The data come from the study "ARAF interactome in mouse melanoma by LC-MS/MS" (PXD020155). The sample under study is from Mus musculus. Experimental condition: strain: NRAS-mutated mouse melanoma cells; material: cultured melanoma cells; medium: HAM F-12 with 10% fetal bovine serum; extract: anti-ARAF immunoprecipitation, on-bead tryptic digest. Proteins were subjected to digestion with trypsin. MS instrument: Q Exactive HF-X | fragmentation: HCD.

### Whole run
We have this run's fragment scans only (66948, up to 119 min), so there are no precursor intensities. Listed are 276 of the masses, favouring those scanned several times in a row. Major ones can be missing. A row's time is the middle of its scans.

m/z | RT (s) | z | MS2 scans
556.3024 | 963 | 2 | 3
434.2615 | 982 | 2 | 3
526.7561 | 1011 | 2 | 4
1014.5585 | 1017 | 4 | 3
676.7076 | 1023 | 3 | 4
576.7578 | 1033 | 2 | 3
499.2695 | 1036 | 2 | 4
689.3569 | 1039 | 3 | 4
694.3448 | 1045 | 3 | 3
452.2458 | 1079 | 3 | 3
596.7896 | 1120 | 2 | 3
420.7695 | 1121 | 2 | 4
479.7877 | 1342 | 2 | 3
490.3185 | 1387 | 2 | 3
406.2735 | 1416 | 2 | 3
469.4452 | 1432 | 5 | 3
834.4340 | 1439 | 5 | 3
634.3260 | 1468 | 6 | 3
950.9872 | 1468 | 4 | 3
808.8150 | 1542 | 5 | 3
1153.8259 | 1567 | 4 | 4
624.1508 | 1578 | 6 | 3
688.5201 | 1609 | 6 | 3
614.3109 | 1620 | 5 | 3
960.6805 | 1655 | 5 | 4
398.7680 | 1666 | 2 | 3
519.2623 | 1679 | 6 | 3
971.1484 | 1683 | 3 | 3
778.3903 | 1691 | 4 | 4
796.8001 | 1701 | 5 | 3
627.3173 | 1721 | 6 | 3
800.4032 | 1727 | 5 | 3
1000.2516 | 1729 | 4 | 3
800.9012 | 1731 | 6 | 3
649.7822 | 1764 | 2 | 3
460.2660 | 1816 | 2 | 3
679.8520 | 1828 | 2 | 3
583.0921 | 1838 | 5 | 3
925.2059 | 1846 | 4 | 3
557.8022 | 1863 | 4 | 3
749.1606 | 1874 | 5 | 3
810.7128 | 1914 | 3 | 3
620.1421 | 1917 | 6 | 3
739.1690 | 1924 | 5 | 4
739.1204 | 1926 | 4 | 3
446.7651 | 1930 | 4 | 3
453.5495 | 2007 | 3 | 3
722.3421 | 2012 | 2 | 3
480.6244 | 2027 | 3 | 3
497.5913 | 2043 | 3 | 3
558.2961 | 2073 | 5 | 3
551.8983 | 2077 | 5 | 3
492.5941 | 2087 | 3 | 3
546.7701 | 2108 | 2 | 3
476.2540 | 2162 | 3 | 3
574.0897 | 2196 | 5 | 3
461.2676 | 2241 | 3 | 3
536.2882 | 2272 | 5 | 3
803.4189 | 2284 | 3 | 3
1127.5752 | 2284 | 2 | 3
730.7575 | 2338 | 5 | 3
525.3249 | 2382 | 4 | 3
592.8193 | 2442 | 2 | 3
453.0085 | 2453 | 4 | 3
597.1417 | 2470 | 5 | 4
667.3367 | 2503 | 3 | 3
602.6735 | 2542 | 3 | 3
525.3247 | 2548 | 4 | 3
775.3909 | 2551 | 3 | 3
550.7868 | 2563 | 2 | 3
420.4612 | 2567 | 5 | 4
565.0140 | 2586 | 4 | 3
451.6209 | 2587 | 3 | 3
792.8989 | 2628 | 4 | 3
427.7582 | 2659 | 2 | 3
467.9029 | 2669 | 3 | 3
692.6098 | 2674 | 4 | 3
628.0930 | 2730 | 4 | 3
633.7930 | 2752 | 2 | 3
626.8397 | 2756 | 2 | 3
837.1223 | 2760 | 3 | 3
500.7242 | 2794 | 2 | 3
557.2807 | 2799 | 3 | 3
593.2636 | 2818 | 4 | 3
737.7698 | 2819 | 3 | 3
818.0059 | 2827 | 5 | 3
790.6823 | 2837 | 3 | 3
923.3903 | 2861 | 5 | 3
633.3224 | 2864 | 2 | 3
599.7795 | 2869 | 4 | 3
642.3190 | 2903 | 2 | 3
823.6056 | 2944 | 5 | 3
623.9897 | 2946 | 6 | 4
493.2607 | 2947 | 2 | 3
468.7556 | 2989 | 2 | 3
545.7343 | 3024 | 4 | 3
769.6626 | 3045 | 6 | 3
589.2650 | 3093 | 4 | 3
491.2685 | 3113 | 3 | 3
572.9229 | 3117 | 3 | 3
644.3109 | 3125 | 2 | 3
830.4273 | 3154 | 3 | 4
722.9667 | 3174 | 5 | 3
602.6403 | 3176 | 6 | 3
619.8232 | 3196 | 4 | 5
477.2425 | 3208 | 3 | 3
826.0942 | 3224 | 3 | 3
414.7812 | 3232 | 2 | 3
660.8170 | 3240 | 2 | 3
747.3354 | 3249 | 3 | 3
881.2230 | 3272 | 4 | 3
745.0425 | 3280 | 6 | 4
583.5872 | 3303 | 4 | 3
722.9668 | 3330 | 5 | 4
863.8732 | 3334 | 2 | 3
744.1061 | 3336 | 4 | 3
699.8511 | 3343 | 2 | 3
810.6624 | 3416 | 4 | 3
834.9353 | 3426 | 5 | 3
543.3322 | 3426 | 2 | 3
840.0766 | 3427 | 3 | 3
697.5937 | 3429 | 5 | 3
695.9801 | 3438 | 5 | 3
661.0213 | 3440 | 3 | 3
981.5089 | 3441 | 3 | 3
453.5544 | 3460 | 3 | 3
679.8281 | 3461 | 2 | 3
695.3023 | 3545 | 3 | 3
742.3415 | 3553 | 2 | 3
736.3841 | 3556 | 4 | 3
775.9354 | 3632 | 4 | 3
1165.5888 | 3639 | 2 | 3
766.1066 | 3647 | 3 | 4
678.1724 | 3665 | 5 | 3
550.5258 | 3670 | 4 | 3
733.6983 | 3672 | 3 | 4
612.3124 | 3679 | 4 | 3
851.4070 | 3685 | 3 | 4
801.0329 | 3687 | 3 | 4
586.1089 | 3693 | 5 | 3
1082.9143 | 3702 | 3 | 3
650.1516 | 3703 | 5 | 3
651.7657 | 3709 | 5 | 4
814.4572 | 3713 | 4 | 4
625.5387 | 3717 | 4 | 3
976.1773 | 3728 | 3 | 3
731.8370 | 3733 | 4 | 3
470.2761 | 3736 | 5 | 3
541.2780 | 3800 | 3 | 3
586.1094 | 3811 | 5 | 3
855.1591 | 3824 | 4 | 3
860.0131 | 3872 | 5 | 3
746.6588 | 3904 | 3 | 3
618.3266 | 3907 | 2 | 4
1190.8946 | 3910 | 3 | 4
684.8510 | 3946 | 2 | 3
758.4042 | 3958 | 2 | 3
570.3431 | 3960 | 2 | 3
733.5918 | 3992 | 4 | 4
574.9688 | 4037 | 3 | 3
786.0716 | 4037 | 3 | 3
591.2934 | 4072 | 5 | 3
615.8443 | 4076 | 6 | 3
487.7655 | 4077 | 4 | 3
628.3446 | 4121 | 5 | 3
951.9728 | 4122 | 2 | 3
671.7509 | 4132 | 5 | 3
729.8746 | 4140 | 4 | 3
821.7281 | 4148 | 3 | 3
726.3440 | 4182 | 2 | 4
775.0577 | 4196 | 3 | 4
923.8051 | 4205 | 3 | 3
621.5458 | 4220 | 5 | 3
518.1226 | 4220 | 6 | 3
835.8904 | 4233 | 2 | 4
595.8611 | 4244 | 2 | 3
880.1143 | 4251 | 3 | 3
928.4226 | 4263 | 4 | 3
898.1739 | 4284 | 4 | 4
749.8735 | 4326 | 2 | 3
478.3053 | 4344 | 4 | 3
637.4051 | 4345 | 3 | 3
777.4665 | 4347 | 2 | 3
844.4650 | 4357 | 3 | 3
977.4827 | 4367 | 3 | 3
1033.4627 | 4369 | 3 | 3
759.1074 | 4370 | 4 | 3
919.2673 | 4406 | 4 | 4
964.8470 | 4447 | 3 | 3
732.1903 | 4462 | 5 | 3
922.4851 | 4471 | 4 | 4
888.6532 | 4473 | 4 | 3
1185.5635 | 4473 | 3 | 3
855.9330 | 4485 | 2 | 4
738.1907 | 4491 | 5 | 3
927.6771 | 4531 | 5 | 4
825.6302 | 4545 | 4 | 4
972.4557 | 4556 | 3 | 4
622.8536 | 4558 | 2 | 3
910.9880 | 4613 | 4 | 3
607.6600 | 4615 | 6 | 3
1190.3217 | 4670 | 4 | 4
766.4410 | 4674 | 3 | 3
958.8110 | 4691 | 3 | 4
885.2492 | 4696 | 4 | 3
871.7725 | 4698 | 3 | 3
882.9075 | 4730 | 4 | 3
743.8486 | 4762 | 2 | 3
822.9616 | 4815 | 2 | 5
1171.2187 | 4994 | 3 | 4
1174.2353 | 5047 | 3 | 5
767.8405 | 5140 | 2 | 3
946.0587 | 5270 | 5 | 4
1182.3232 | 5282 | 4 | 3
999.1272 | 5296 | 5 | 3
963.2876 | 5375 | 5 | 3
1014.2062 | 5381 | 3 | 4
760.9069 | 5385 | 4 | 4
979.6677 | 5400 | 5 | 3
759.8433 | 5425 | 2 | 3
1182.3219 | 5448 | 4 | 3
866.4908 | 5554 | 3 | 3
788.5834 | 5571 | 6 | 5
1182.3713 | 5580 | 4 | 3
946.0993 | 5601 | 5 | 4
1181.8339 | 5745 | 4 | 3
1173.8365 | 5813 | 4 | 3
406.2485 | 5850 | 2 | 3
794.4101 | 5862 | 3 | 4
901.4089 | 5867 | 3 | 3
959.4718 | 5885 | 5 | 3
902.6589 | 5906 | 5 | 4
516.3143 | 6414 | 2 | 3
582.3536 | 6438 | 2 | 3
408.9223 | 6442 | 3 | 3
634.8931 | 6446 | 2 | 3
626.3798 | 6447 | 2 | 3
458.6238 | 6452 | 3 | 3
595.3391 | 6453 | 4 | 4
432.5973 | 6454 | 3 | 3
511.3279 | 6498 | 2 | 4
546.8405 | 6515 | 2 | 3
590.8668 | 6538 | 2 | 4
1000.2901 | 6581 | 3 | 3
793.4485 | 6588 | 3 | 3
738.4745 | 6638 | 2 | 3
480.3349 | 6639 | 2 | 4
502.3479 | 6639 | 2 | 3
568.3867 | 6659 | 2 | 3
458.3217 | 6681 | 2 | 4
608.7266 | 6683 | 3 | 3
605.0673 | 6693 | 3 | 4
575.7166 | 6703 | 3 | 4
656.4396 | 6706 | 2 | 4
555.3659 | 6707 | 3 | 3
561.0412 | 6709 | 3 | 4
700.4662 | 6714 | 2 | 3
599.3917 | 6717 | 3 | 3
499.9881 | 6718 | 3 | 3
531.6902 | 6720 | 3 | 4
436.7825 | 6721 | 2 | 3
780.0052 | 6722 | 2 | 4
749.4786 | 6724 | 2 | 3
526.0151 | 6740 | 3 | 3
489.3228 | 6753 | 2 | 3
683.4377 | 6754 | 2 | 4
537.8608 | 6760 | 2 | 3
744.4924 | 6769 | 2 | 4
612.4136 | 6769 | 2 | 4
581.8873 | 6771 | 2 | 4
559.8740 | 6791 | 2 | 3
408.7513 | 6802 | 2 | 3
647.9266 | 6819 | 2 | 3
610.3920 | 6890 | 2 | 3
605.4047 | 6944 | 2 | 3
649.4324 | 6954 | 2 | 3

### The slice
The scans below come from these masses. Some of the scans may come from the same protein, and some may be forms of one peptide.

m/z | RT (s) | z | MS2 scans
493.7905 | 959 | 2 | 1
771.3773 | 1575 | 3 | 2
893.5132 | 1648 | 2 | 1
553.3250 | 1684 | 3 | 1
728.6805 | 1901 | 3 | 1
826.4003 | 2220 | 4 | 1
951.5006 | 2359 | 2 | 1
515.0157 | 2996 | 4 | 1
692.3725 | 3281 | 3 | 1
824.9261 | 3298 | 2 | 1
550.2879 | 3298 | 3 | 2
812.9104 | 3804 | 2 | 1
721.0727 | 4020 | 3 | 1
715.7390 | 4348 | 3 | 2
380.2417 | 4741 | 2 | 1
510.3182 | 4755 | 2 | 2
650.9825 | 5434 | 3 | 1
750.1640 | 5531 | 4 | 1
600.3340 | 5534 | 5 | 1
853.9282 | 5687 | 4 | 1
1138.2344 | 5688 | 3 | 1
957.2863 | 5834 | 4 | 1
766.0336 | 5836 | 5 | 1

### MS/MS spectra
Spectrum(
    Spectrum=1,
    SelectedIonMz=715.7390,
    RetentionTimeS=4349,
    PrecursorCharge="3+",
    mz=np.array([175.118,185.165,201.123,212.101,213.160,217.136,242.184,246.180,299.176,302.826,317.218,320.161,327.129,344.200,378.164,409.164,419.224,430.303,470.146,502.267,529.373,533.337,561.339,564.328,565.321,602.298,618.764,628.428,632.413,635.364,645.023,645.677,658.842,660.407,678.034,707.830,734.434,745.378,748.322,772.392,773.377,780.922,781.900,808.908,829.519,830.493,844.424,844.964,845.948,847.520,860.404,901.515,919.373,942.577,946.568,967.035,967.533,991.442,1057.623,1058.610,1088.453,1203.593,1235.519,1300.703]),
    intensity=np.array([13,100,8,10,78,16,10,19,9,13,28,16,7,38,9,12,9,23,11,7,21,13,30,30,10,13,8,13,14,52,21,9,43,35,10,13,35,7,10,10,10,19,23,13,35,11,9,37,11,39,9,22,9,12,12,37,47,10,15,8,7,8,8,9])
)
Match: LVMLKEMDKDLNSVVIAVK
Estimated confidence: firm
Protein: Phosphofurin acidic cluster sorting protein 1 (Pacs1, Q8K212)
Fragment matches: 185.165 -> a2 | 213.160 -> b2 | 242.184 -> LK internal | 246.180 -> y2 | 317.218 -> y3 | 344.200 -> b3 | 430.303 -> y4 | 502.267 -> MLKE internal | 529.373 -> y5 | 602.298 -> b10(2+) | 628.428 -> y6 | 645.023 -> y17(3+) | 658.842 -> b11(2+) | 772.392 -> y14-NH3(2+) | 780.922 -> y14(2+) | 808.908 -> b14(2+) | 829.519 -> y8 | 844.964 -> y15(2+) | 901.515 -> y16(2+) | 967.035 -> y17(2+) | 967.533 -> y17(2+)+i | 1057.623 -> y10 | 1203.593 -> b10

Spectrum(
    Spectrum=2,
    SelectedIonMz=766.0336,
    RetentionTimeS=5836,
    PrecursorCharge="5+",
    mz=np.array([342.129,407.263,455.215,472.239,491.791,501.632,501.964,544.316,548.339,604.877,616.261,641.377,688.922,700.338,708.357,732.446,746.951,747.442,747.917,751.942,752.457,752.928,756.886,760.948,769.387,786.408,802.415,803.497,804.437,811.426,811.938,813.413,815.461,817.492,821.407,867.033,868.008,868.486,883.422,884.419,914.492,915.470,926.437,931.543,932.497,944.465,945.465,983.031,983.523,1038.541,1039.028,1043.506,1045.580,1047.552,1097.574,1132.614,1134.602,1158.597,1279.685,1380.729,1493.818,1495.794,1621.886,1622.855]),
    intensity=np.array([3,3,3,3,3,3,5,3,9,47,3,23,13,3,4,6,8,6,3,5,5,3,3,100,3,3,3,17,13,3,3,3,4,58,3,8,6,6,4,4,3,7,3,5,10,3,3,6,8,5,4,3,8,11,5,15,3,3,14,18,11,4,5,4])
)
Match: RILRSNEIILPASGLVETELQLTFSLQYPHFLK
Estimated confidence: firm
Protein: Phosphofurin acidic cluster sorting protein 1 (Pacs1, Q8K212)
Fragment matches: 407.263 -> y3 | 472.239 -> TELQ internal | 491.791 -> b8(2+) | 544.316 -> y4 | 548.339 -> b9(2+) | 604.877 -> b10(2+) | 641.377 -> y5 | 688.922 -> b12(2+) | 732.446 -> b13(2+) | 751.942 -> b14-H2O(2+) | 760.948 -> b14(2+) | 804.437 -> y6 | 811.426 -> y13(2+) | 817.492 -> b15(2+) | 867.033 -> b16(2+) | 915.470 -> y7-NH3 | 931.543 -> b17(2+) | 932.497 -> y7 | 983.031 -> y16(2+) | 1038.541 -> y17-H2O(2+) | 1039.028 -> y17-NH3(2+) | 1045.580 -> y8 | 1047.552 -> y17(2+) | 1132.614 -> y9 | 1279.685 -> y10 | 1380.729 -> y11 | 1493.818 -> y12 | 1621.886 -> y13

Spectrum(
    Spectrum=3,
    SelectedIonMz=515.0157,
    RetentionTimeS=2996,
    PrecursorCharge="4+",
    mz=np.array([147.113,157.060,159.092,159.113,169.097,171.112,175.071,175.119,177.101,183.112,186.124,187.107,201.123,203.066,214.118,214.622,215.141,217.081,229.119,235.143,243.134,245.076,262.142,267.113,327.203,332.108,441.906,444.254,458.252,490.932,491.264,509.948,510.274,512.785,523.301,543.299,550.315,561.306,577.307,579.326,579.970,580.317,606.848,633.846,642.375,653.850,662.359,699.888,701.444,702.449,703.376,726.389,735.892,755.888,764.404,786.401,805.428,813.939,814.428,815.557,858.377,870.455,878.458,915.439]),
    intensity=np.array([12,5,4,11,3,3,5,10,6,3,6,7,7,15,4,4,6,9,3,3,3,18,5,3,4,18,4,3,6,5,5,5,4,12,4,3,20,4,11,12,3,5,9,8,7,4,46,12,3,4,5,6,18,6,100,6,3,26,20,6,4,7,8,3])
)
Match: VSDEVGFGLEHVSREQIR
Estimated confidence: firm
Protein: Phosphofurin acidic cluster sorting protein 1 (Pacs1, Q8K212)
Fragment matches: 159.113 -> a2 | 169.097 -> b2-H2O | 171.112 -> GL internal | 175.071 -> SD-CO internal | 175.119 -> y1 | 187.107 -> b2 | 201.123 -> EV-CO internal | 203.066 -> SD internal | 215.141 -> LE-CO internal | 217.081 -> DE-CO internal | 229.119 -> EV internal | 243.134 -> LE internal | 245.076 -> DE internal | 332.108 -> SDE internal | 441.906 -> y11(3+) | 444.254 -> y7(2+) | 490.932 -> y12(3+) | 491.264 -> y12(3+)+i | 512.785 -> y8(2+) | 577.307 -> y9(2+) | 633.846 -> y10(2+) | 653.850 -> y11-NH3(2+) | 662.359 -> y11(2+) | 735.892 -> y12(2+) | 755.888 -> y13-NH3(2+) | 764.404 -> y13(2+) | 805.428 -> y14-NH3(2+) | 813.939 -> y14(2+) | 878.458 -> y15(2+)

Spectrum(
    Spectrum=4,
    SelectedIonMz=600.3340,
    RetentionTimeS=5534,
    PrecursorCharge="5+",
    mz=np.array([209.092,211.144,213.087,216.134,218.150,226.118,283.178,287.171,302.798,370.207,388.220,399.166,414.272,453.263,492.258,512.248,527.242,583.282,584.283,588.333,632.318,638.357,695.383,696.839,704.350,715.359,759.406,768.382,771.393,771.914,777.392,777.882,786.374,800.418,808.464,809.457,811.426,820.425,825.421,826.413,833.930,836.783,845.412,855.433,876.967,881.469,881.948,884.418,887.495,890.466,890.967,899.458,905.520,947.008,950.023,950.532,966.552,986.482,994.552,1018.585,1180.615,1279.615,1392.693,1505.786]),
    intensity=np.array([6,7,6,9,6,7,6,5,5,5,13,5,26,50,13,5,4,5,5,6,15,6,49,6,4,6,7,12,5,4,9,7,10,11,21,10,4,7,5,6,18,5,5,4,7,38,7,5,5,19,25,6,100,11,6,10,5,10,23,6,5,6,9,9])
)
Match: SLASKTPDWLGYMRFLIIPLGSHPVAK
Estimated confidence: good
Protein: Phosphofurin acidic cluster sorting protein 1 (Pacs1, Q8K212)
Fragment matches: 211.144 -> IP internal | 213.087 -> PD internal | 216.134 -> SK internal | 218.150 -> y2 | 287.171 -> ASK internal | 388.220 -> ASKT internal | 399.166 -> PDW internal | 414.272 -> y4 | 453.263 -> y9(2+) | 492.258 -> PLGSH internal | 512.248 -> PDWL internal | 588.333 -> b6 | 638.357 -> y6 | 695.383 -> y7 | 800.418 -> b8 | 808.464 -> y8 | 887.495 -> y9-H2O | 905.520 -> y9 | 950.023 -> y17(2+) | 950.532 -> y17(2+)+i | 986.482 -> b9 | 1018.585 -> y10

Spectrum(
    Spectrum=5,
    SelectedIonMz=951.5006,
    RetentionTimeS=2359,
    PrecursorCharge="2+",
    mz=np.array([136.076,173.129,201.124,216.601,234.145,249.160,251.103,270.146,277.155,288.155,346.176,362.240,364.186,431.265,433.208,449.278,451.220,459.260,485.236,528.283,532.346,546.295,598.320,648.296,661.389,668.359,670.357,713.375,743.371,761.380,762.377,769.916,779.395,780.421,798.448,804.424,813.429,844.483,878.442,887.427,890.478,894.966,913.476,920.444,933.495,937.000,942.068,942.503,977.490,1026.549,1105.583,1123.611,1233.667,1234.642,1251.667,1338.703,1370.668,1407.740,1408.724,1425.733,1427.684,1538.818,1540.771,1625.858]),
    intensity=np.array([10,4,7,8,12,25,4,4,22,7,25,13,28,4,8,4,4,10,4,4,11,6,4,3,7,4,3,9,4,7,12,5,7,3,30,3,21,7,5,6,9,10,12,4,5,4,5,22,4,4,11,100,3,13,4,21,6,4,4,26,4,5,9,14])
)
Match: IYSLSSQPIDHEGIKSK
Estimated confidence: firm
Protein: Phosphofurin acidic cluster sorting protein 1 (Pacs1, Q8K212)
Fragment matches: 136.076 -> imm Y | 173.129 -> SL-CO internal | 201.124 -> SL internal | 234.145 -> y2 | 249.160 -> a2 | 251.103 -> YS internal | 270.146 -> SLS-H2O internal | 277.155 -> b2 | 288.155 -> SLS internal | 346.176 -> b3-H2O | 362.240 -> y3 | 364.186 -> b3 | 451.220 -> YSLS internal | 459.260 -> b4-H2O | 532.346 -> y5 | 546.295 -> b5-H2O | 661.389 -> y6 | 713.375 -> y13(2+) | 761.380 -> b7-H2O | 769.916 -> y14(2+) | 779.395 -> b7 | 798.448 -> y7 | 804.424 -> y15-H2O(2+) | 813.429 -> y15(2+) | 878.442 -> b16(2+) | 894.966 -> y16(2+) | 913.476 -> y8 | 942.503 -> precursor-H2O(2+) | 1026.549 -> y9 | 1123.611 -> y10 | 1233.667 -> y11-H2O | 1234.642 -> y11-NH3 | 1251.667 -> y11 | 1338.703 -> y12 | 1370.668 -> b12 | 1425.733 -> y13 | 1427.684 -> b13 | 1538.818 -> y14 | 1540.771 -> b14 | 1625.858 -> y15

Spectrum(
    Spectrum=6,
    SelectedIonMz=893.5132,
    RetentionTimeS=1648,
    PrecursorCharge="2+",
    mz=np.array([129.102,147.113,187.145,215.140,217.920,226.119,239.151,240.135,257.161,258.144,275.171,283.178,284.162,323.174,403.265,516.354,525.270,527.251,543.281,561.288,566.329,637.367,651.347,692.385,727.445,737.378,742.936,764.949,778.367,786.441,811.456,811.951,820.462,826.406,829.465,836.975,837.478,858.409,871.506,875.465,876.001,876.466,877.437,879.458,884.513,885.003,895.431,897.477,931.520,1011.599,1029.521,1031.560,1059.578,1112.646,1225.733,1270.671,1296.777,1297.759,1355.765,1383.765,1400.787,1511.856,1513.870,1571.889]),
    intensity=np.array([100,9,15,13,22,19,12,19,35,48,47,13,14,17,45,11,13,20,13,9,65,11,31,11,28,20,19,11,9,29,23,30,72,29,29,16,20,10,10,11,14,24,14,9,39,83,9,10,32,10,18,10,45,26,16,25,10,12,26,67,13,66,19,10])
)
Match: LTSTSAITRQPNIKQK
Estimated confidence: firm
Protein: Phosphofurin acidic cluster sorting protein 1 (Pacs1, Q8K212)
Fragment matches: 129.102 -> y1-H2O | 147.113 -> y1 | 187.145 -> a2 | 215.140 -> b2 | 226.119 -> QP internal | 257.161 -> y2-H2O | 258.144 -> y2-NH3 | 275.171 -> y2 | 284.162 -> b3-H2O | 403.265 -> y3 | 516.354 -> y4 | 543.281 -> b6-H2O | 561.288 -> b6 | 692.385 -> b13(2+) | 727.445 -> y6 | 742.936 -> y13(2+) | 786.441 -> y14(2+) | 811.456 -> b15-H2O(2+) | 811.951 -> b15-NH3(2+) | 820.462 -> b15(2+) | 836.975 -> y15(2+) | 837.478 -> y15(2+)+i | 884.513 -> precursor-H2O(2+) | 885.003 -> precursor-NH3(2+) | 931.520 -> b9 | 1011.599 -> y8 | 1059.578 -> b10 | 1112.646 -> y9 | 1225.733 -> y10 | 1270.671 -> b12 | 1296.777 -> y11 | 1355.765 -> a13 | 1383.765 -> b13 | 1511.856 -> b14 | 1571.889 -> y14

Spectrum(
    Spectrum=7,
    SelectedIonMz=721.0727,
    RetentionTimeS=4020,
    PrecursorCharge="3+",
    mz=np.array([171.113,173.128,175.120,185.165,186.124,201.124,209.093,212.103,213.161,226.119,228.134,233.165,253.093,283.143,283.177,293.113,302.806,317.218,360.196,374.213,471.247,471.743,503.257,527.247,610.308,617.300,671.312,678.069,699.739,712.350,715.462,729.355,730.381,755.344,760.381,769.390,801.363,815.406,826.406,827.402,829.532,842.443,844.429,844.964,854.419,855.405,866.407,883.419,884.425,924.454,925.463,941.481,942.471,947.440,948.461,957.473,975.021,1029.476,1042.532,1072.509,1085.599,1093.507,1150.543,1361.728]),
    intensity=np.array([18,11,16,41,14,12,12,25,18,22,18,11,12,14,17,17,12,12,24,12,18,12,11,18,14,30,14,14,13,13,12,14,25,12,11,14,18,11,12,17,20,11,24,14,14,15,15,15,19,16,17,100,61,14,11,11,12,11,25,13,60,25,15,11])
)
Compared with scan 1, the neutral mass is about 16.00 Da heavier. Shared peaks include scan 1's b2, y3 and y15(2+). Moved by the same mass, divided by the ion's charge: that scan's b3 to 360.196, b10(2+) to 610.308, y17(2+) to 975.021.
Match: LVM[+15.9949]LKEMDKDLNSVVIAVK
Estimated confidence: good
Protein: Phosphofurin acidic cluster sorting protein 1 (Pacs1, Q8K212)
Fragment matches: 185.165 -> a2 | 213.161 -> b2 | 317.218 -> y3 | 360.196 -> b3 | 610.308 -> b10(2+) | 699.739 -> precursor-CH4SO(3+) | 715.462 -> y7 | 844.429 -> b7-NH3 | 844.964 -> y15(2+) | 975.021 -> y17(2+)

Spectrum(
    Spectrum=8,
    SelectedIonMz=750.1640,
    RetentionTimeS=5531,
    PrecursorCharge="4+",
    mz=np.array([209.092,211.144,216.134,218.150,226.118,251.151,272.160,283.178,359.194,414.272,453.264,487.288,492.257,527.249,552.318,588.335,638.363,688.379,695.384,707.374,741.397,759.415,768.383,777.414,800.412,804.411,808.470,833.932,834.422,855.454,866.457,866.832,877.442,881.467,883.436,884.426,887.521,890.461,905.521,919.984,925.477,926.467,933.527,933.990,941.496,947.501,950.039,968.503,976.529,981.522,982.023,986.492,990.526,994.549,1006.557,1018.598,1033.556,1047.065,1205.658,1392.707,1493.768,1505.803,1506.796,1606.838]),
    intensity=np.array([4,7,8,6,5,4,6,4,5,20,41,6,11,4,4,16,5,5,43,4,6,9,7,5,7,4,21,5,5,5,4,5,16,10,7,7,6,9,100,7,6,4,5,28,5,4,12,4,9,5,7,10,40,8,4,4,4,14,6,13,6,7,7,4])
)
The same neutral mass as scan 4, in a different charge state and at about the same time. Recurring here: that scan's y4, y6, y7, y8, y9, y9(2+), y10 and y17(2+).
Match: SLASKTPDWLGYMRFLIIPLGSHPVAK
Estimated confidence: firm
Protein: Phosphofurin acidic cluster sorting protein 1 (Pacs1, Q8K212)
Fragment matches: 211.144 -> IP internal | 216.134 -> SK internal | 218.150 -> y2 | 272.160 -> b3 | 359.194 -> b4 | 414.272 -> y4 | 453.264 -> y9(2+) | 487.288 -> b5 | 492.257 -> PLGSH internal | 588.335 -> b6 | 638.363 -> y6 | 695.384 -> y7 | 800.412 -> b8 | 808.470 -> y8 | 877.442 -> b15(2+) | 905.521 -> y9 | 925.477 -> b16-NH3(2+) | 933.990 -> b16(2+) | 950.039 -> y17(2+) | 981.522 -> b17-H2O(2+) | 982.023 -> b17-H2O(2+)+i | 986.492 -> b9 | 990.526 -> b17(2+) | 1018.598 -> y10 | 1047.065 -> b18(2+) | 1205.658 -> y21(2+)

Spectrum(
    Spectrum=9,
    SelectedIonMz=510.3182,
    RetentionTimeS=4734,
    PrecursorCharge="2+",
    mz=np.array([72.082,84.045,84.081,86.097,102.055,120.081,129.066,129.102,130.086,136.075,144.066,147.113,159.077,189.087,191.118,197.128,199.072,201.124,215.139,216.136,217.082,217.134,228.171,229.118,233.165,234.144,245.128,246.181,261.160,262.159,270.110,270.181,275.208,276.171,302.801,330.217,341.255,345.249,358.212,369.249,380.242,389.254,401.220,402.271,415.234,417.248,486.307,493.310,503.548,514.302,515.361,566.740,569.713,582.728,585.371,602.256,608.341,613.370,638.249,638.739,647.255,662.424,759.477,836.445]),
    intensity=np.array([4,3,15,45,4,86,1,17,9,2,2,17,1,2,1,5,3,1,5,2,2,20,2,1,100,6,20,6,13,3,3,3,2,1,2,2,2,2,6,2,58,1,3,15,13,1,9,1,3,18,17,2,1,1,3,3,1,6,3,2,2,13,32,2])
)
Match: FIPFIGVVK
Estimated confidence: firm
Protein: Phosphofurin acidic cluster sorting protein 1 (Pacs1, Q8K212)
Fragment matches: 72.082 -> imm V | 84.081 -> imm K-NH3 | 86.097 -> imm L/I | 120.081 -> imm F | 129.102 -> y1-H2O | 130.086 -> y1-NH3 | 147.113 -> y1 | 217.134 -> PF-CO internal | 228.171 -> y2-H2O | 233.165 -> a2 | 245.128 -> PF internal | 246.181 -> y2 | 261.160 -> b2 | 270.181 -> IGV internal | 330.217 -> a3 | 345.249 -> y3 | 358.212 -> b3 | 369.249 -> IGVV internal | 380.242 -> y7(2+) | 402.271 -> y4 | 415.234 -> PFIG internal | 417.248 -> FIGV internal | 514.302 -> PFIGV internal | 515.361 -> y5 | 613.370 -> PFIGVV internal | 662.424 -> y6 | 759.477 -> y7

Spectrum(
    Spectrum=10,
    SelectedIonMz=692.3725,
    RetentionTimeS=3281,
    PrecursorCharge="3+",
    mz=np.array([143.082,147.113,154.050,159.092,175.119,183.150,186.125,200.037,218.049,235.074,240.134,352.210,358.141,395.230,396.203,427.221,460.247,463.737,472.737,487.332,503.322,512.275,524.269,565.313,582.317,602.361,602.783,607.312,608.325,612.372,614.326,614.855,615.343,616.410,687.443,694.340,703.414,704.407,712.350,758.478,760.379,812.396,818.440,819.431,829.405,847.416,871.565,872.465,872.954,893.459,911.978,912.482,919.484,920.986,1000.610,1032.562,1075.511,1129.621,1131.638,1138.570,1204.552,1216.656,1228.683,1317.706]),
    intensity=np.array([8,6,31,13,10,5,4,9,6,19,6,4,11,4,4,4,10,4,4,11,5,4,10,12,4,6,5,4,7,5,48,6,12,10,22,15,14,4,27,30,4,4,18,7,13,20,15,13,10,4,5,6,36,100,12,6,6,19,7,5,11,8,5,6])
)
Match: GSLGKDTTSPMELAALEKVK
Estimated confidence: firm
Protein: Phosphofurin acidic cluster sorting protein 1 (Pacs1, Q8K212)
Fragment matches: 147.113 -> y1 | 240.134 -> b3-H2O | 358.141 -> PME internal | 463.737 -> b10-H2O(2+) | 472.737 -> b10(2+) | 503.322 -> y4 | 602.783 -> b12(2+) | 614.855 -> y11(2+) | 616.410 -> y5 | 687.443 -> y6 | 758.478 -> y7 | 760.379 -> b8 | 829.405 -> b9-H2O | 847.416 -> b9 | 871.565 -> y8 | 872.465 -> y16-NH3(2+) | 1000.610 -> y9 | 1075.511 -> b11 | 1131.638 -> y10 | 1204.552 -> b12 | 1228.683 -> y11
Likely co-fragmented peptide: SM[+15.9949]PPSLETSPITDTDLAKR [z=3] - 175.119 -> y1 | 235.074 -> b2 | 487.332 -> y4 | 602.361 -> y5 | 703.414 -> y6 | 818.440 -> y7 | 919.484 -> y8 | 1129.621 -> y10 | 1216.656 -> y11 | 1317.706 -> y12

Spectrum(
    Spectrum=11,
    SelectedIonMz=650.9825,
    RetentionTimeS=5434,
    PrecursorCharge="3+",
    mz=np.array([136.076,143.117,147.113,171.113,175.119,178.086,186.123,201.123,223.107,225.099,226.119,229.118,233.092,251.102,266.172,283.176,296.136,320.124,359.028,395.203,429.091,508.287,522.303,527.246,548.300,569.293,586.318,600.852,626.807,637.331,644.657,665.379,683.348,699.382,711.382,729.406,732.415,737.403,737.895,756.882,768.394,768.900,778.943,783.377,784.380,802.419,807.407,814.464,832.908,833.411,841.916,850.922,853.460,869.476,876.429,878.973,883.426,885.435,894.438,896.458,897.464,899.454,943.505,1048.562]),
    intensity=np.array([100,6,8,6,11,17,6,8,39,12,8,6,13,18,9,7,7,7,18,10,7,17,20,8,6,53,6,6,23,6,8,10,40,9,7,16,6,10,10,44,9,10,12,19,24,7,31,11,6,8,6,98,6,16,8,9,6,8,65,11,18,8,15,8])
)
Match: YSSTFLDSAWRDLFSR
Estimated confidence: firm
Protein: Phosphofurin acidic cluster sorting protein 1 (Pacs1, Q8K212)
Fragment matches: 136.076 -> imm Y | 175.119 -> y1 | 201.123 -> LD-CO internal | 223.107 -> a2 | 229.118 -> LD internal | 233.092 -> b2-H2O | 251.102 -> b2 | 320.124 -> b3-H2O | 522.303 -> y4 | 569.293 -> y9(2+) | 626.807 -> y10(2+) | 637.331 -> y5 | 683.348 -> y11(2+) | 756.882 -> y12(2+) | 807.407 -> y13(2+) | 841.916 -> y14-H2O(2+) | 850.922 -> y14(2+) | 885.435 -> y15-H2O(2+) | 894.438 -> y15(2+)

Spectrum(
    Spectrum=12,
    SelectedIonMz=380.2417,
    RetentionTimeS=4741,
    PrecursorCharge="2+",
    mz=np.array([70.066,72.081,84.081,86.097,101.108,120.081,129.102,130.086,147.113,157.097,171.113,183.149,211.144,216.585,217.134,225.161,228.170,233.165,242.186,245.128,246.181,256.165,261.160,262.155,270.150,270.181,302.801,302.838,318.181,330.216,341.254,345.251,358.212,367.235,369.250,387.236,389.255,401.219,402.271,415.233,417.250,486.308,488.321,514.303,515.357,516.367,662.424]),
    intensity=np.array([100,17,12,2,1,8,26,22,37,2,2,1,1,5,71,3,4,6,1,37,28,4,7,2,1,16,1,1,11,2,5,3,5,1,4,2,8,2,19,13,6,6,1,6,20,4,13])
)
Compared with scan 9, this peptide measures about 260.15 Da lighter. The peaks in common include scan 9's y1, y2, y3, y4, y5 and y6.
Match: PFIGVVK
Estimated confidence: firm
Protein: Phosphofurin acidic cluster sorting protein 1 (Pacs1, Q8K212)
Fragment matches: 70.066 -> imm P | 72.081 -> imm V | 84.081 -> imm K-NH3 | 86.097 -> imm L/I | 101.108 -> imm K | 120.081 -> imm F | 129.102 -> y1-H2O | 130.086 -> y1-NH3 | 147.113 -> y1 | 157.097 -> GV internal | 171.113 -> IG internal | 217.134 -> a2 | 228.170 -> y2-H2O | 233.165 -> FI-CO internal | 245.128 -> b2 | 246.181 -> y2 | 256.165 -> GVV internal | 261.160 -> FI internal | 270.181 -> IGV internal | 318.181 -> FIG internal | 330.216 -> a3 | 345.251 -> y3 | 358.212 -> b3 | 369.250 -> IGVV internal | 387.236 -> a4 | 402.271 -> y4 | 415.233 -> b4 | 417.250 -> FIGV internal | 486.308 -> a5 | 514.303 -> b5 | 515.357 -> y5 | 662.424 -> y6

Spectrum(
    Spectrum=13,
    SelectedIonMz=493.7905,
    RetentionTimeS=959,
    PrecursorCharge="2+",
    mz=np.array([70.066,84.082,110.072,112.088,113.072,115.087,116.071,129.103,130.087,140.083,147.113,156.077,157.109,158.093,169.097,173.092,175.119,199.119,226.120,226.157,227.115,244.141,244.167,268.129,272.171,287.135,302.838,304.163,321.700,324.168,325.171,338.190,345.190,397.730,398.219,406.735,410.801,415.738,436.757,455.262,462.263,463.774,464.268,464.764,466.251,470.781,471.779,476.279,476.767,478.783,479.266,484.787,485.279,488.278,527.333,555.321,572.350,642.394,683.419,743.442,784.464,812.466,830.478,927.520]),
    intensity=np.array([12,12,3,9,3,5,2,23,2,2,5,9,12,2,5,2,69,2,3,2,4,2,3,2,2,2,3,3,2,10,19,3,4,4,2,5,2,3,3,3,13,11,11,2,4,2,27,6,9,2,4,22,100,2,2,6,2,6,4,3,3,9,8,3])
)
Match: RSTPLKER
Estimated confidence: firm
Protein: Phosphofurin acidic cluster sorting protein 1 (Pacs1, Q8K212)
Fragment matches: 70.066 -> imm P | 84.082 -> imm K-NH3 | 112.088 -> imm R-NH3 | 157.109 -> y1-H2O | 158.093 -> y1-NH3 | 175.119 -> y1 | 227.115 -> b2-NH3 | 244.141 -> b2 | 287.135 -> y2-NH3 | 304.163 -> y2 | 321.700 -> y5(2+) | 345.190 -> b3 | 397.730 -> b7-H2O(2+) | 398.219 -> b7-NH3(2+) | 406.735 -> b7(2+) | 415.738 -> y7(2+) | 484.787 -> precursor-H2O(2+) | 485.279 -> precursor-NH3(2+) | 527.333 -> y4-H2O | 555.321 -> b5 | 642.394 -> y5 | 683.419 -> b6 | 743.442 -> y6 | 784.464 -> a7 | 812.466 -> b7 | 830.478 -> y7

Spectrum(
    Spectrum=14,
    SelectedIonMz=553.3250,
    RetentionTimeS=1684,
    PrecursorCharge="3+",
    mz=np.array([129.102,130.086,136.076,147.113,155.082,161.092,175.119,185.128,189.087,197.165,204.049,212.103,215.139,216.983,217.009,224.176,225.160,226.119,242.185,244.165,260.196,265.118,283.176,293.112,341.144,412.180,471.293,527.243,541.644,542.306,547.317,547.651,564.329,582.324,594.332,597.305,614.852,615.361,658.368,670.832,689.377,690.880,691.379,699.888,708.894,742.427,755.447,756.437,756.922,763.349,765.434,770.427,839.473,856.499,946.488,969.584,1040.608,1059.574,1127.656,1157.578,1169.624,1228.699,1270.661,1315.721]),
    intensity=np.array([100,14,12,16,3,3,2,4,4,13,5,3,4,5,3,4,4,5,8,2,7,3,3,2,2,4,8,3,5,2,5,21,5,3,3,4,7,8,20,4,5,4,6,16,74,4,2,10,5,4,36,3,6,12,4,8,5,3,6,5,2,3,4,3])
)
Match: KLTSTSAITRQPNIK
Estimated confidence: firm
Protein: Phosphofurin acidic cluster sorting protein 1 (Pacs1, Q8K212)
Fragment matches: 129.102 -> y1-H2O | 130.086 -> y1-NH3 | 147.113 -> y1 | 161.092 -> TS-CO internal | 185.128 -> AI internal | 189.087 -> TS internal | 212.103 -> PN internal | 215.139 -> LT internal | 224.176 -> b2-H2O | 225.160 -> b2-NH3 | 226.119 -> QP internal | 242.185 -> b2 | 260.196 -> y2 | 471.293 -> y4 | 547.317 -> precursor-H2O(3+) | 547.651 -> precursor-NH3(3+) | 564.329 -> y10(2+) | 582.324 -> y5-NH3 | 614.852 -> y11(2+) | 658.368 -> y12(2+) | 689.377 -> b7 | 690.880 -> b13-H2O(2+) | 691.379 -> b13-NH3(2+) | 699.888 -> b13(2+) | 708.894 -> y13(2+) | 755.447 -> y6 | 756.437 -> b14(2+) | 756.922 -> y14-NH3(2+) | 765.434 -> y14(2+) | 839.473 -> y7-NH3 | 856.499 -> y7 | 969.584 -> y8 | 1040.608 -> y9 | 1127.656 -> y10 | 1228.699 -> y11 | 1315.721 -> y12

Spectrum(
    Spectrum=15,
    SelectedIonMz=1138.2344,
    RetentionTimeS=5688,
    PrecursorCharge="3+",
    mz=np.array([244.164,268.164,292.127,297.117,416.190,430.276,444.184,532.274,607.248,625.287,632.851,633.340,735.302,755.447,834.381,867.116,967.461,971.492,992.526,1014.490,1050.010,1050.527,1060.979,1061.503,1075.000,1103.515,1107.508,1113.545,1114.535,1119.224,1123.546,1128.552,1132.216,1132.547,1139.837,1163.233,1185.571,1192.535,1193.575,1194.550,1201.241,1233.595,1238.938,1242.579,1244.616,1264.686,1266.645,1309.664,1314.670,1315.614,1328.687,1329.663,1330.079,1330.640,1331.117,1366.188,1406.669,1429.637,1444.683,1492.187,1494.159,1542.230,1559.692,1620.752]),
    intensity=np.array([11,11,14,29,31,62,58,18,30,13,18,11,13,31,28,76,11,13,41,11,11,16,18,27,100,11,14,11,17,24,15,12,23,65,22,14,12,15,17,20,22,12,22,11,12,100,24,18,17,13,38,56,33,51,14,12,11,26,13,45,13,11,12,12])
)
Match: YSSTFLDSAWRDLFSRSEPPVSEPLDVVGR
Estimated confidence: tentative
Protein: Phosphofurin acidic cluster sorting protein 1 (Pacs1, Q8K212), if the peptide is right
Fragment matches: 430.276 -> y4 | 632.851 -> y12(2+) | 755.447 -> y7 | 992.526 -> y18(2+) | 1075.000 -> b18(2+) | 1132.216 -> precursor-H2O(3+) | 1132.547 -> precursor-NH3(3+) | 1264.686 -> y12 | 1429.637 -> b12

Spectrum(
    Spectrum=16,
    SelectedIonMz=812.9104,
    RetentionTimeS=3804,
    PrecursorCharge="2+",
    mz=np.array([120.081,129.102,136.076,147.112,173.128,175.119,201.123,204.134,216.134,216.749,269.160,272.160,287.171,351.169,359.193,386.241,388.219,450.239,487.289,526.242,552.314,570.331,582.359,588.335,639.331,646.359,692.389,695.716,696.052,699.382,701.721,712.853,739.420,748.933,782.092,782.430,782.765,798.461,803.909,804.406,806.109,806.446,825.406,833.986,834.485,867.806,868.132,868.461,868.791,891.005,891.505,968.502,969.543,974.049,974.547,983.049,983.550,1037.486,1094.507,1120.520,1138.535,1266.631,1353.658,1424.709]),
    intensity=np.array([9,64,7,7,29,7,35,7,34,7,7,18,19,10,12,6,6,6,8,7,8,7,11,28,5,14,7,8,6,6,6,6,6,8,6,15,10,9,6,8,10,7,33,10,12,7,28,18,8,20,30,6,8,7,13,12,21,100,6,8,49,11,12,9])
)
Compared with scan 8, this peptide measures about 1372.82 Da lighter. Recurring here: that scan's b3, b4, b5 and b6.
Match: SLASKTPDWLGYMR
Estimated confidence: firm
Protein: Phosphofurin acidic cluster sorting protein 1 (Pacs1, Q8K212)
Fragment matches: 136.076 -> imm Y | 173.128 -> a2 | 175.119 -> y1 | 201.123 -> b2 | 216.134 -> SK internal | 269.160 -> ASK-H2O internal | 272.160 -> b3 | 287.171 -> ASK internal | 359.193 -> b4 | 388.219 -> ASKT internal | 487.289 -> b5 | 526.242 -> y4 | 570.331 -> b6-H2O | 588.335 -> b6 | 639.331 -> y5 | 712.853 -> y12(2+) | 803.909 -> precursor-H2O(2+) | 804.406 -> precursor-NH3(2+) | 825.406 -> y6 | 1037.486 -> y8 | 1120.520 -> y9-H2O | 1138.535 -> y9 | 1266.631 -> y10 | 1353.658 -> y11 | 1424.709 -> y12
Likely co-fragmented peptide: INRVTDRNITLSLVANPSHLEAADPVVM[+15.9949]GK [z=4] - 147.112 -> y1 | 204.134 -> y2 | 351.169 -> y3 | 450.239 -> y4 | 646.359 -> y6 | 699.382 -> b6

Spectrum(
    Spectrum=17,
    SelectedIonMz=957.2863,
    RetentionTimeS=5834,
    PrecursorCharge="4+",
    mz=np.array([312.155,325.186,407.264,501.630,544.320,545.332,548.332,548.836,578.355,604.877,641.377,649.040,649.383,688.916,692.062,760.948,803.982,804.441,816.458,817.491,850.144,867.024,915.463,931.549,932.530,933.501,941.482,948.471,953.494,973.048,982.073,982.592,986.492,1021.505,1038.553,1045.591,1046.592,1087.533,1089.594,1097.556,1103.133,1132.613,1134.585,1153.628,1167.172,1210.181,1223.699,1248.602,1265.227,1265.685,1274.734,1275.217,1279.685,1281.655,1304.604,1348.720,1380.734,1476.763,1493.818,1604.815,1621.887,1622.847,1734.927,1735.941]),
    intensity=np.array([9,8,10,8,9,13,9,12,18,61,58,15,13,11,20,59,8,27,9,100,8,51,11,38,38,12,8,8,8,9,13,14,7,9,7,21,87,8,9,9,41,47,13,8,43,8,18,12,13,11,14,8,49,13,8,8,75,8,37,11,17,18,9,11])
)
Same neutral mass as scan 2, at another charge and at about the same time. Shared peaks include scan 2's y5, y6, y8, y9, y10, y11, y12 and y13.
Match: RILRSNEIILPASGLVETELQLTFSLQYPHFLK
Estimated confidence: firm
Protein: Phosphofurin acidic cluster sorting protein 1 (Pacs1, Q8K212)
Fragment matches: 407.264 -> y3 | 544.320 -> y4 | 545.332 -> b15(3+) | 548.332 -> b9(2+) | 548.836 -> b9(2+)+i | 578.355 -> b16(3+) | 604.877 -> b10(2+) | 641.377 -> y5 | 688.916 -> b12(2+) | 760.948 -> b14(2+) | 804.441 -> y6 | 817.491 -> b15(2+) | 867.024 -> b16(2+) | 915.463 -> y7-NH3 | 931.549 -> b17(2+) | 982.073 -> b18(2+) | 982.592 -> b8 | 1038.553 -> y17-H2O(2+) | 1045.591 -> y8 | 1046.592 -> b19(2+) | 1103.133 -> b20(2+) | 1132.613 -> y9 | 1153.628 -> y19(2+) | 1167.172 -> b21(2+) | 1223.699 -> b22(2+) | 1265.227 -> b23-H2O(2+) | 1279.685 -> y10 | 1380.734 -> y11 | 1493.818 -> y12 | 1621.887 -> y13

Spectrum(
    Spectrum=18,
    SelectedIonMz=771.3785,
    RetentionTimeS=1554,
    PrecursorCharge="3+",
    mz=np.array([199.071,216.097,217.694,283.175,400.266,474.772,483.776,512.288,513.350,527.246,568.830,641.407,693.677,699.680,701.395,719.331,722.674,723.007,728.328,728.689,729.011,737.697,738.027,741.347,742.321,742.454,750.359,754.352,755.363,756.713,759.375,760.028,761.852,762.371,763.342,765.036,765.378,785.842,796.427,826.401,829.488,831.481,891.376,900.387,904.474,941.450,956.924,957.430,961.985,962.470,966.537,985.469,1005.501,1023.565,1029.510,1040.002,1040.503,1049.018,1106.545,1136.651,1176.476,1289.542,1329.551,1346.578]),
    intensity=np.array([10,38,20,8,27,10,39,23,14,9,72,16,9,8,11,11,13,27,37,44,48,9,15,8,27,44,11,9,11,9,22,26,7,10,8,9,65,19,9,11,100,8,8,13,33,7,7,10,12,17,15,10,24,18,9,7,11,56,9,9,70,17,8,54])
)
Match: TNSSDSERSPDLGHSTQIPRK
Estimated confidence: firm
Protein: Phosphofurin acidic cluster sorting protein 1 (Pacs1, Q8K212)
Fragment matches: 199.071 -> b2-NH3 | 216.097 -> b2 | 400.266 -> y3 | 474.772 -> y8-H2O(2+) | 483.776 -> y8(2+) | 512.288 -> y9(2+) | 513.350 -> y4 | 568.830 -> y10(2+) | 641.407 -> y5 | 699.680 -> y19(3+) | 737.697 -> y20(3+) | 738.027 -> y20(3+)+i | 742.321 -> b14(2+) | 742.454 -> y6 | 765.378 -> precursor-H2O(3+) | 785.842 -> b15(2+) | 796.427 -> y14(2+) | 829.488 -> y7 | 891.376 -> b17-H2O(2+) | 900.387 -> b17(2+) | 904.474 -> y16(2+) | 956.924 -> b18(2+) | 957.430 -> b18(2+)+i | 961.985 -> y17(2+) | 966.537 -> y8 | 1005.501 -> y18(2+) | 1023.565 -> y9 | 1040.002 -> y19-H2O(2+) | 1040.503 -> y19-NH3(2+) | 1049.018 -> y19(2+) | 1136.651 -> y10 | 1176.476 -> b11 | 1329.551 -> b13-NH3 | 1346.578 -> b13

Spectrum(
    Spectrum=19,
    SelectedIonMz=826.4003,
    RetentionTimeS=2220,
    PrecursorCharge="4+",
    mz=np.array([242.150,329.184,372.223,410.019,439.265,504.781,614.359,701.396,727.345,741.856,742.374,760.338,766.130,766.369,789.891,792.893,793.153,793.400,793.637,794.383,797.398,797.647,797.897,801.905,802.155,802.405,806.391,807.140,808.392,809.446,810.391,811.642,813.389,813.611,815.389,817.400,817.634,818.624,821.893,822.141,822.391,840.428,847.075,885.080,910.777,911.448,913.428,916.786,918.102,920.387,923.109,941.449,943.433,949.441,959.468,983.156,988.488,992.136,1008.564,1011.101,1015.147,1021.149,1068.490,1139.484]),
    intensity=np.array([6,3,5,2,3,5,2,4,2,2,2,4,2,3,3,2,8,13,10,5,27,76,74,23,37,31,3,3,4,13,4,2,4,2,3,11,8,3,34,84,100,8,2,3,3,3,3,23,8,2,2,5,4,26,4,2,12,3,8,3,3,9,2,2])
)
Match: QLSKPLSERTNS[+79.9663]SDSERSPDLGHSTQIPR
Estimated confidence: speculative
Alternative assignments: QLSKPLS[+79.9663]ERTNSSDSERSPDLGHSTQIPR - speculative; QLS[+79.9663]KPLSERTNSSDSERSPDLGHSTQIPR - speculative; QLSKPLSERT[+79.9663]NSSDSERSPDLGHSTQIPR - speculative
Positional isomers that this scan does not fully resolve.
Protein: Phosphofurin acidic cluster sorting protein 1 (Pacs1, Q8K212), if the peptide is right
Fragment matches under the best match: 242.150 -> b2 | 329.184 -> b3 | 439.265 -> b4-H2O | 504.781 -> y9(2+) | 614.359 -> y5 | 701.396 -> y6 | 727.345 -> b19(3+) | 794.383 -> y28(4+) | 801.905 -> precursor-H3PO4(4+) | 802.155 -> precursor-H3PO4(4+)+i | 802.405 -> precursor-H3PO4(4+)+2i | 821.893 -> precursor-H2O(4+) | 822.141 -> precursor-NH3(4+) | 822.391 -> b22(3+) | 840.428 -> y15(2+) | 941.449 -> y17(2+) | 949.441 -> y25(3+) | 992.136 -> y26(3+) | 1008.564 -> y9 | 1021.149 -> y27(3+) | 1139.484 -> b20-NH3(2+)

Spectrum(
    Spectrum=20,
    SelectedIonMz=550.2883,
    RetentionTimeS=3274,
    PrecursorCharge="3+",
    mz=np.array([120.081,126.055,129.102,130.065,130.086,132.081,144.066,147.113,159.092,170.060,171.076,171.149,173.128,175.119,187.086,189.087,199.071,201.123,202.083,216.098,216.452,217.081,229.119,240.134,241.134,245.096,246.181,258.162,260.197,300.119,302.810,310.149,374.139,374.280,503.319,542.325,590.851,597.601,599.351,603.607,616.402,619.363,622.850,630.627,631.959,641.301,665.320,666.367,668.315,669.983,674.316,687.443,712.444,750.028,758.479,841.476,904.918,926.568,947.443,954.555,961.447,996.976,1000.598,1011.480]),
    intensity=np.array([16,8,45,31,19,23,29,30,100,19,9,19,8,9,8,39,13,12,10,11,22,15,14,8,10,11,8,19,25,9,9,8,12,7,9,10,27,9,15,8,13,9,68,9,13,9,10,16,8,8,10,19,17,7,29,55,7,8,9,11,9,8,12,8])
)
Compared with scan 10, the neutral mass is about 426.25 Da lighter. Shared peaks include that scan's y1, y4, y5, y6, y7 and y9.
Match: DTTSPM[+15.9949]ELAALEKVK
Estimated confidence: firm
Protein: Phosphofurin acidic cluster sorting protein 1 (Pacs1, Q8K212)
Fragment matches: 129.102 -> y1-H2O | 130.086 -> y1-NH3 | 147.113 -> y1 | 189.087 -> a2 | 199.071 -> b2-H2O | 217.081 -> b2 | 246.181 -> y2 | 300.119 -> b3-H2O | 374.139 -> PM[+15.9949]E internal | 374.280 -> y3 | 503.319 -> y4 | 590.851 -> y11-CH4SO(2+) | 616.402 -> y5 | 622.850 -> y11(2+) | 666.367 -> y12(2+) | 687.443 -> y6 | 758.479 -> y7 | 1000.598 -> y9

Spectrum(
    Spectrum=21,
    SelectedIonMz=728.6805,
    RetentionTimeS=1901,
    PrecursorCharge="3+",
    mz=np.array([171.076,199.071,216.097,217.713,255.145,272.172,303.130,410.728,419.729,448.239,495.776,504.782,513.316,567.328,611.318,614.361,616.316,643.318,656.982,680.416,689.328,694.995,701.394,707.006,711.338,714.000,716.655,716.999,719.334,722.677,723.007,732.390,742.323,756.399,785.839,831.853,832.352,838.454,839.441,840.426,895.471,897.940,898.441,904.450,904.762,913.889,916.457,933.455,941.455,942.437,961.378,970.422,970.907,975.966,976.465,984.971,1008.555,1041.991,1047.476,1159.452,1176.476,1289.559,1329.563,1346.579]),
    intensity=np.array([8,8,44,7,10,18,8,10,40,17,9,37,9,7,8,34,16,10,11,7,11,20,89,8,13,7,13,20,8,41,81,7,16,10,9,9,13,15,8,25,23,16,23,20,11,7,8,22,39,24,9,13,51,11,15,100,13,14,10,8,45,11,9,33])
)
Relative to scan 18, the neutral mass is about 128.09 Da lighter. Recurring here: scan 18's b2, b11, b13, b14(2+) and b15(2+). Shifted by that mass: that scan's y3 to 272.172 (y2 here), y5 to 513.316 (y4 here), y6 to 614.361 (y5 here), y7 to 701.394 (y6 here), y8 to 838.454 (y7 here).
Match: TNSSDSERSPDLGHSTQIPR
Estimated confidence: firm
Protein: Phosphofurin acidic cluster sorting protein 1 (Pacs1, Q8K212)
Fragment matches: 199.071 -> b2-NH3 | 216.097 -> b2 | 255.145 -> y2-NH3 | 272.172 -> y2 | 303.130 -> b3 | 410.728 -> y7-H2O(2+) | 419.729 -> y7(2+) | 448.239 -> y8(2+) | 495.776 -> y9-H2O(2+) | 504.782 -> y9(2+) | 513.316 -> y4 | 614.361 -> y5 | 656.982 -> y18(3+) | 694.995 -> y19(3+) | 701.394 -> y6 | 722.677 -> precursor-H2O(3+) | 723.007 -> precursor-NH3(3+) | 732.390 -> y13(2+) | 742.323 -> b14(2+) | 785.839 -> b15(2+) | 838.454 -> y7 | 840.426 -> y15(2+) | 895.471 -> y8 | 897.940 -> y16(2+) | 898.441 -> y16(2+)+i | 941.455 -> y17(2+) | 975.966 -> y18-H2O(2+) | 976.465 -> y18-NH3(2+) | 984.971 -> y18(2+) | 1008.555 -> y9 | 1041.991 -> y19(2+) | 1159.452 -> b11-NH3 | 1176.476 -> b11 | 1289.559 -> b12 | 1329.563 -> b13-NH3 | 1346.579 -> b13

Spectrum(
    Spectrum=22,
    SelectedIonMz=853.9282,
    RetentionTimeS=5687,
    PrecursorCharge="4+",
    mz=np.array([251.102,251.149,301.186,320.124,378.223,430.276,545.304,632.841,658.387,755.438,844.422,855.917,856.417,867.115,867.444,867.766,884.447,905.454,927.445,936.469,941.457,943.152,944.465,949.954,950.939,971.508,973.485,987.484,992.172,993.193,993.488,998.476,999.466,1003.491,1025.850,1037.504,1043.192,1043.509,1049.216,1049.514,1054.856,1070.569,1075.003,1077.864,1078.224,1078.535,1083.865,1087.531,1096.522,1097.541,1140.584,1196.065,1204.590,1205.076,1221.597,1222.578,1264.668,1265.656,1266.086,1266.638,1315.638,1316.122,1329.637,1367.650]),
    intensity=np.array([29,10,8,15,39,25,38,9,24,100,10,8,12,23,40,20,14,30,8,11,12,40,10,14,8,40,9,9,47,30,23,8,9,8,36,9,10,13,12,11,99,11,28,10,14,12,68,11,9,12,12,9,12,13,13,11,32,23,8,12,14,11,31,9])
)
Match: YSSTFLDSAWRDLFSRSEPPVSEPLDVVGR
Estimated confidence: good
Protein: Phosphofurin acidic cluster sorting protein 1 (Pacs1, Q8K212)
Fragment matches: 251.102 -> b2 | 320.124 -> b3-H2O | 378.223 -> y7(2+) | 430.276 -> y4 | 545.304 -> y5 | 632.841 -> y12(2+) | 658.387 -> y6 | 755.438 -> y7 | 867.115 -> y23(3+) | 867.444 -> y8-NH3 | 905.454 -> y24(3+) | 943.152 -> y25(3+) | 971.508 -> y9 | 992.172 -> y26(3+) | 1025.850 -> y27(3+) | 1054.856 -> y28(3+) | 1070.569 -> y10 | 1075.003 -> b18(2+) | 1083.865 -> y29(3+) | 1221.597 -> b21(2+) | 1264.668 -> y12 | 1329.637 -> b23(2+)

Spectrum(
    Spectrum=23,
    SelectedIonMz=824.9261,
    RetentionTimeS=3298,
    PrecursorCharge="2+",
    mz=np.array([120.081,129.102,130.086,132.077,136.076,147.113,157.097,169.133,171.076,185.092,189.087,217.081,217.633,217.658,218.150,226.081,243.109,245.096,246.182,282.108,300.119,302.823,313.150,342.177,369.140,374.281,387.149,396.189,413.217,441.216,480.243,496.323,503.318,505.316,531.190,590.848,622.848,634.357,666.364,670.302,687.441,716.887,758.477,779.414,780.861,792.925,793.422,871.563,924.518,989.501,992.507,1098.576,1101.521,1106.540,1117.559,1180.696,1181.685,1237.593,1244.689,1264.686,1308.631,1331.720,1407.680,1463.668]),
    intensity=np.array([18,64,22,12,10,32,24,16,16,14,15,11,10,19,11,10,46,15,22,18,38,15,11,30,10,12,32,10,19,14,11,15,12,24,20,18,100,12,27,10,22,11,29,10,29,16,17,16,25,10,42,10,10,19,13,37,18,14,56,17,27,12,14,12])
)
Same neutral mass as scan 20, in a different charge state and at about the same time. Shared peaks include that scan's y1, y2, y3, y4, y6, y7, y11(2+) and y12(2+).
Match: DTTSPM[+15.9949]ELAALEKVK
Estimated confidence: firm
Protein: Phosphofurin acidic cluster sorting protein 1 (Pacs1, Q8K212)
Fragment matches: 129.102 -> y1-H2O | 130.086 -> y1-NH3 | 147.113 -> y1 | 189.087 -> a2 | 217.081 -> b2 | 246.182 -> y2 | 300.119 -> b3-H2O | 374.281 -> y3 | 387.149 -> b4-H2O | 503.318 -> y4 | 590.848 -> y11-CH4SO(2+) | 622.848 -> y11(2+) | 666.364 -> y12(2+) | 687.441 -> y6 | 716.887 -> y13(2+) | 758.477 -> y7 | 792.925 -> precursor-CH4SO(2+) | 793.422 -> precursor-CH4SO(2+)+i | 871.563 -> y8 | 1180.696 -> y11-CH4SO | 1244.689 -> y11 | 1331.720 -> y12

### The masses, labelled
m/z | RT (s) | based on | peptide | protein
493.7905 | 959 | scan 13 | RSTPLKER | Pacs1
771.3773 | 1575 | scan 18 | TNSSDSERSPDLGHSTQIPRK | Pacs1
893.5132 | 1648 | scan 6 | LTSTSAITRQPNIKQK | Pacs1
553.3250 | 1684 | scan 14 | KLTSTSAITRQPNIK | Pacs1
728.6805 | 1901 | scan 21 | TNSSDSERSPDLGHSTQIPR | Pacs1
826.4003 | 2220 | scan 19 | QLSKPLSERTNS[+79.9663]SDSERSPDLGHSTQIPR (only a guess) | Pacs1, if the peptide is right
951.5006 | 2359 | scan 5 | IYSLSSQPIDHEGIKSK | Pacs1
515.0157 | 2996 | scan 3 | VSDEVGFGLEHVSREQIR | Pacs1
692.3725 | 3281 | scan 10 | GSLGKDTTSPMELAALEKVK | Pacs1
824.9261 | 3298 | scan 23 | DTTSPM[+15.9949]ELAALEKVK | Pacs1
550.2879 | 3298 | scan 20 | DTTSPM[+15.9949]ELAALEKVK | Pacs1
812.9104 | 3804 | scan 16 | SLASKTPDWLGYMR | Pacs1
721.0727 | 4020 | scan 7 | LVM[+15.9949]LKEMDKDLNSVVIAVK | Pacs1
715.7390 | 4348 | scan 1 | LVMLKEMDKDLNSVVIAVK | Pacs1
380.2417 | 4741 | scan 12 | PFIGVVK | Pacs1
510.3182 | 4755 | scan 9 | FIPFIGVVK | Pacs1
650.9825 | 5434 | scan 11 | YSSTFLDSAWRDLFSR | Pacs1
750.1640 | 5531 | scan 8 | SLASKTPDWLGYMRFLIIPLGSHPVAK | Pacs1
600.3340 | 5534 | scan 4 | SLASKTPDWLGYMRFLIIPLGSHPVAK | Pacs1
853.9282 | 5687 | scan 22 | YSSTFLDSAWRDLFSRSEPPVSEPLDVVGR | Pacs1
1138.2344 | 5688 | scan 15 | YSSTFLDSAWRDLFSRSEPPVSEPLDVVGR (uncertain) | Pacs1, if the peptide is right
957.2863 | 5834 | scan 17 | RILRSNEIILPASGLVETELQLTFSLQYPHFLK | Pacs1
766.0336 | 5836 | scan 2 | RILRSNEIILPASGLVETELQLTFSLQYPHFLK | Pacs1

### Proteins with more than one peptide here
- Scans 1, 2, 3, 4, 5, 6, 7, 8, 9, 10, 11, 12, 13, 14, 16, 17, 18, 20, 21, 22 and 23: 17 peptides of Phosphofurin acidic cluster sorting protein 1 (Pacs1, Q8K212). These scans cover residues 126-144, 150-182, 248-264, 315-331, 341-358, 420-439, 507-514, 524-544, 643-669, 678-707 and 743-751 of its 961 residues. Scans 15 and 19 may belong here too.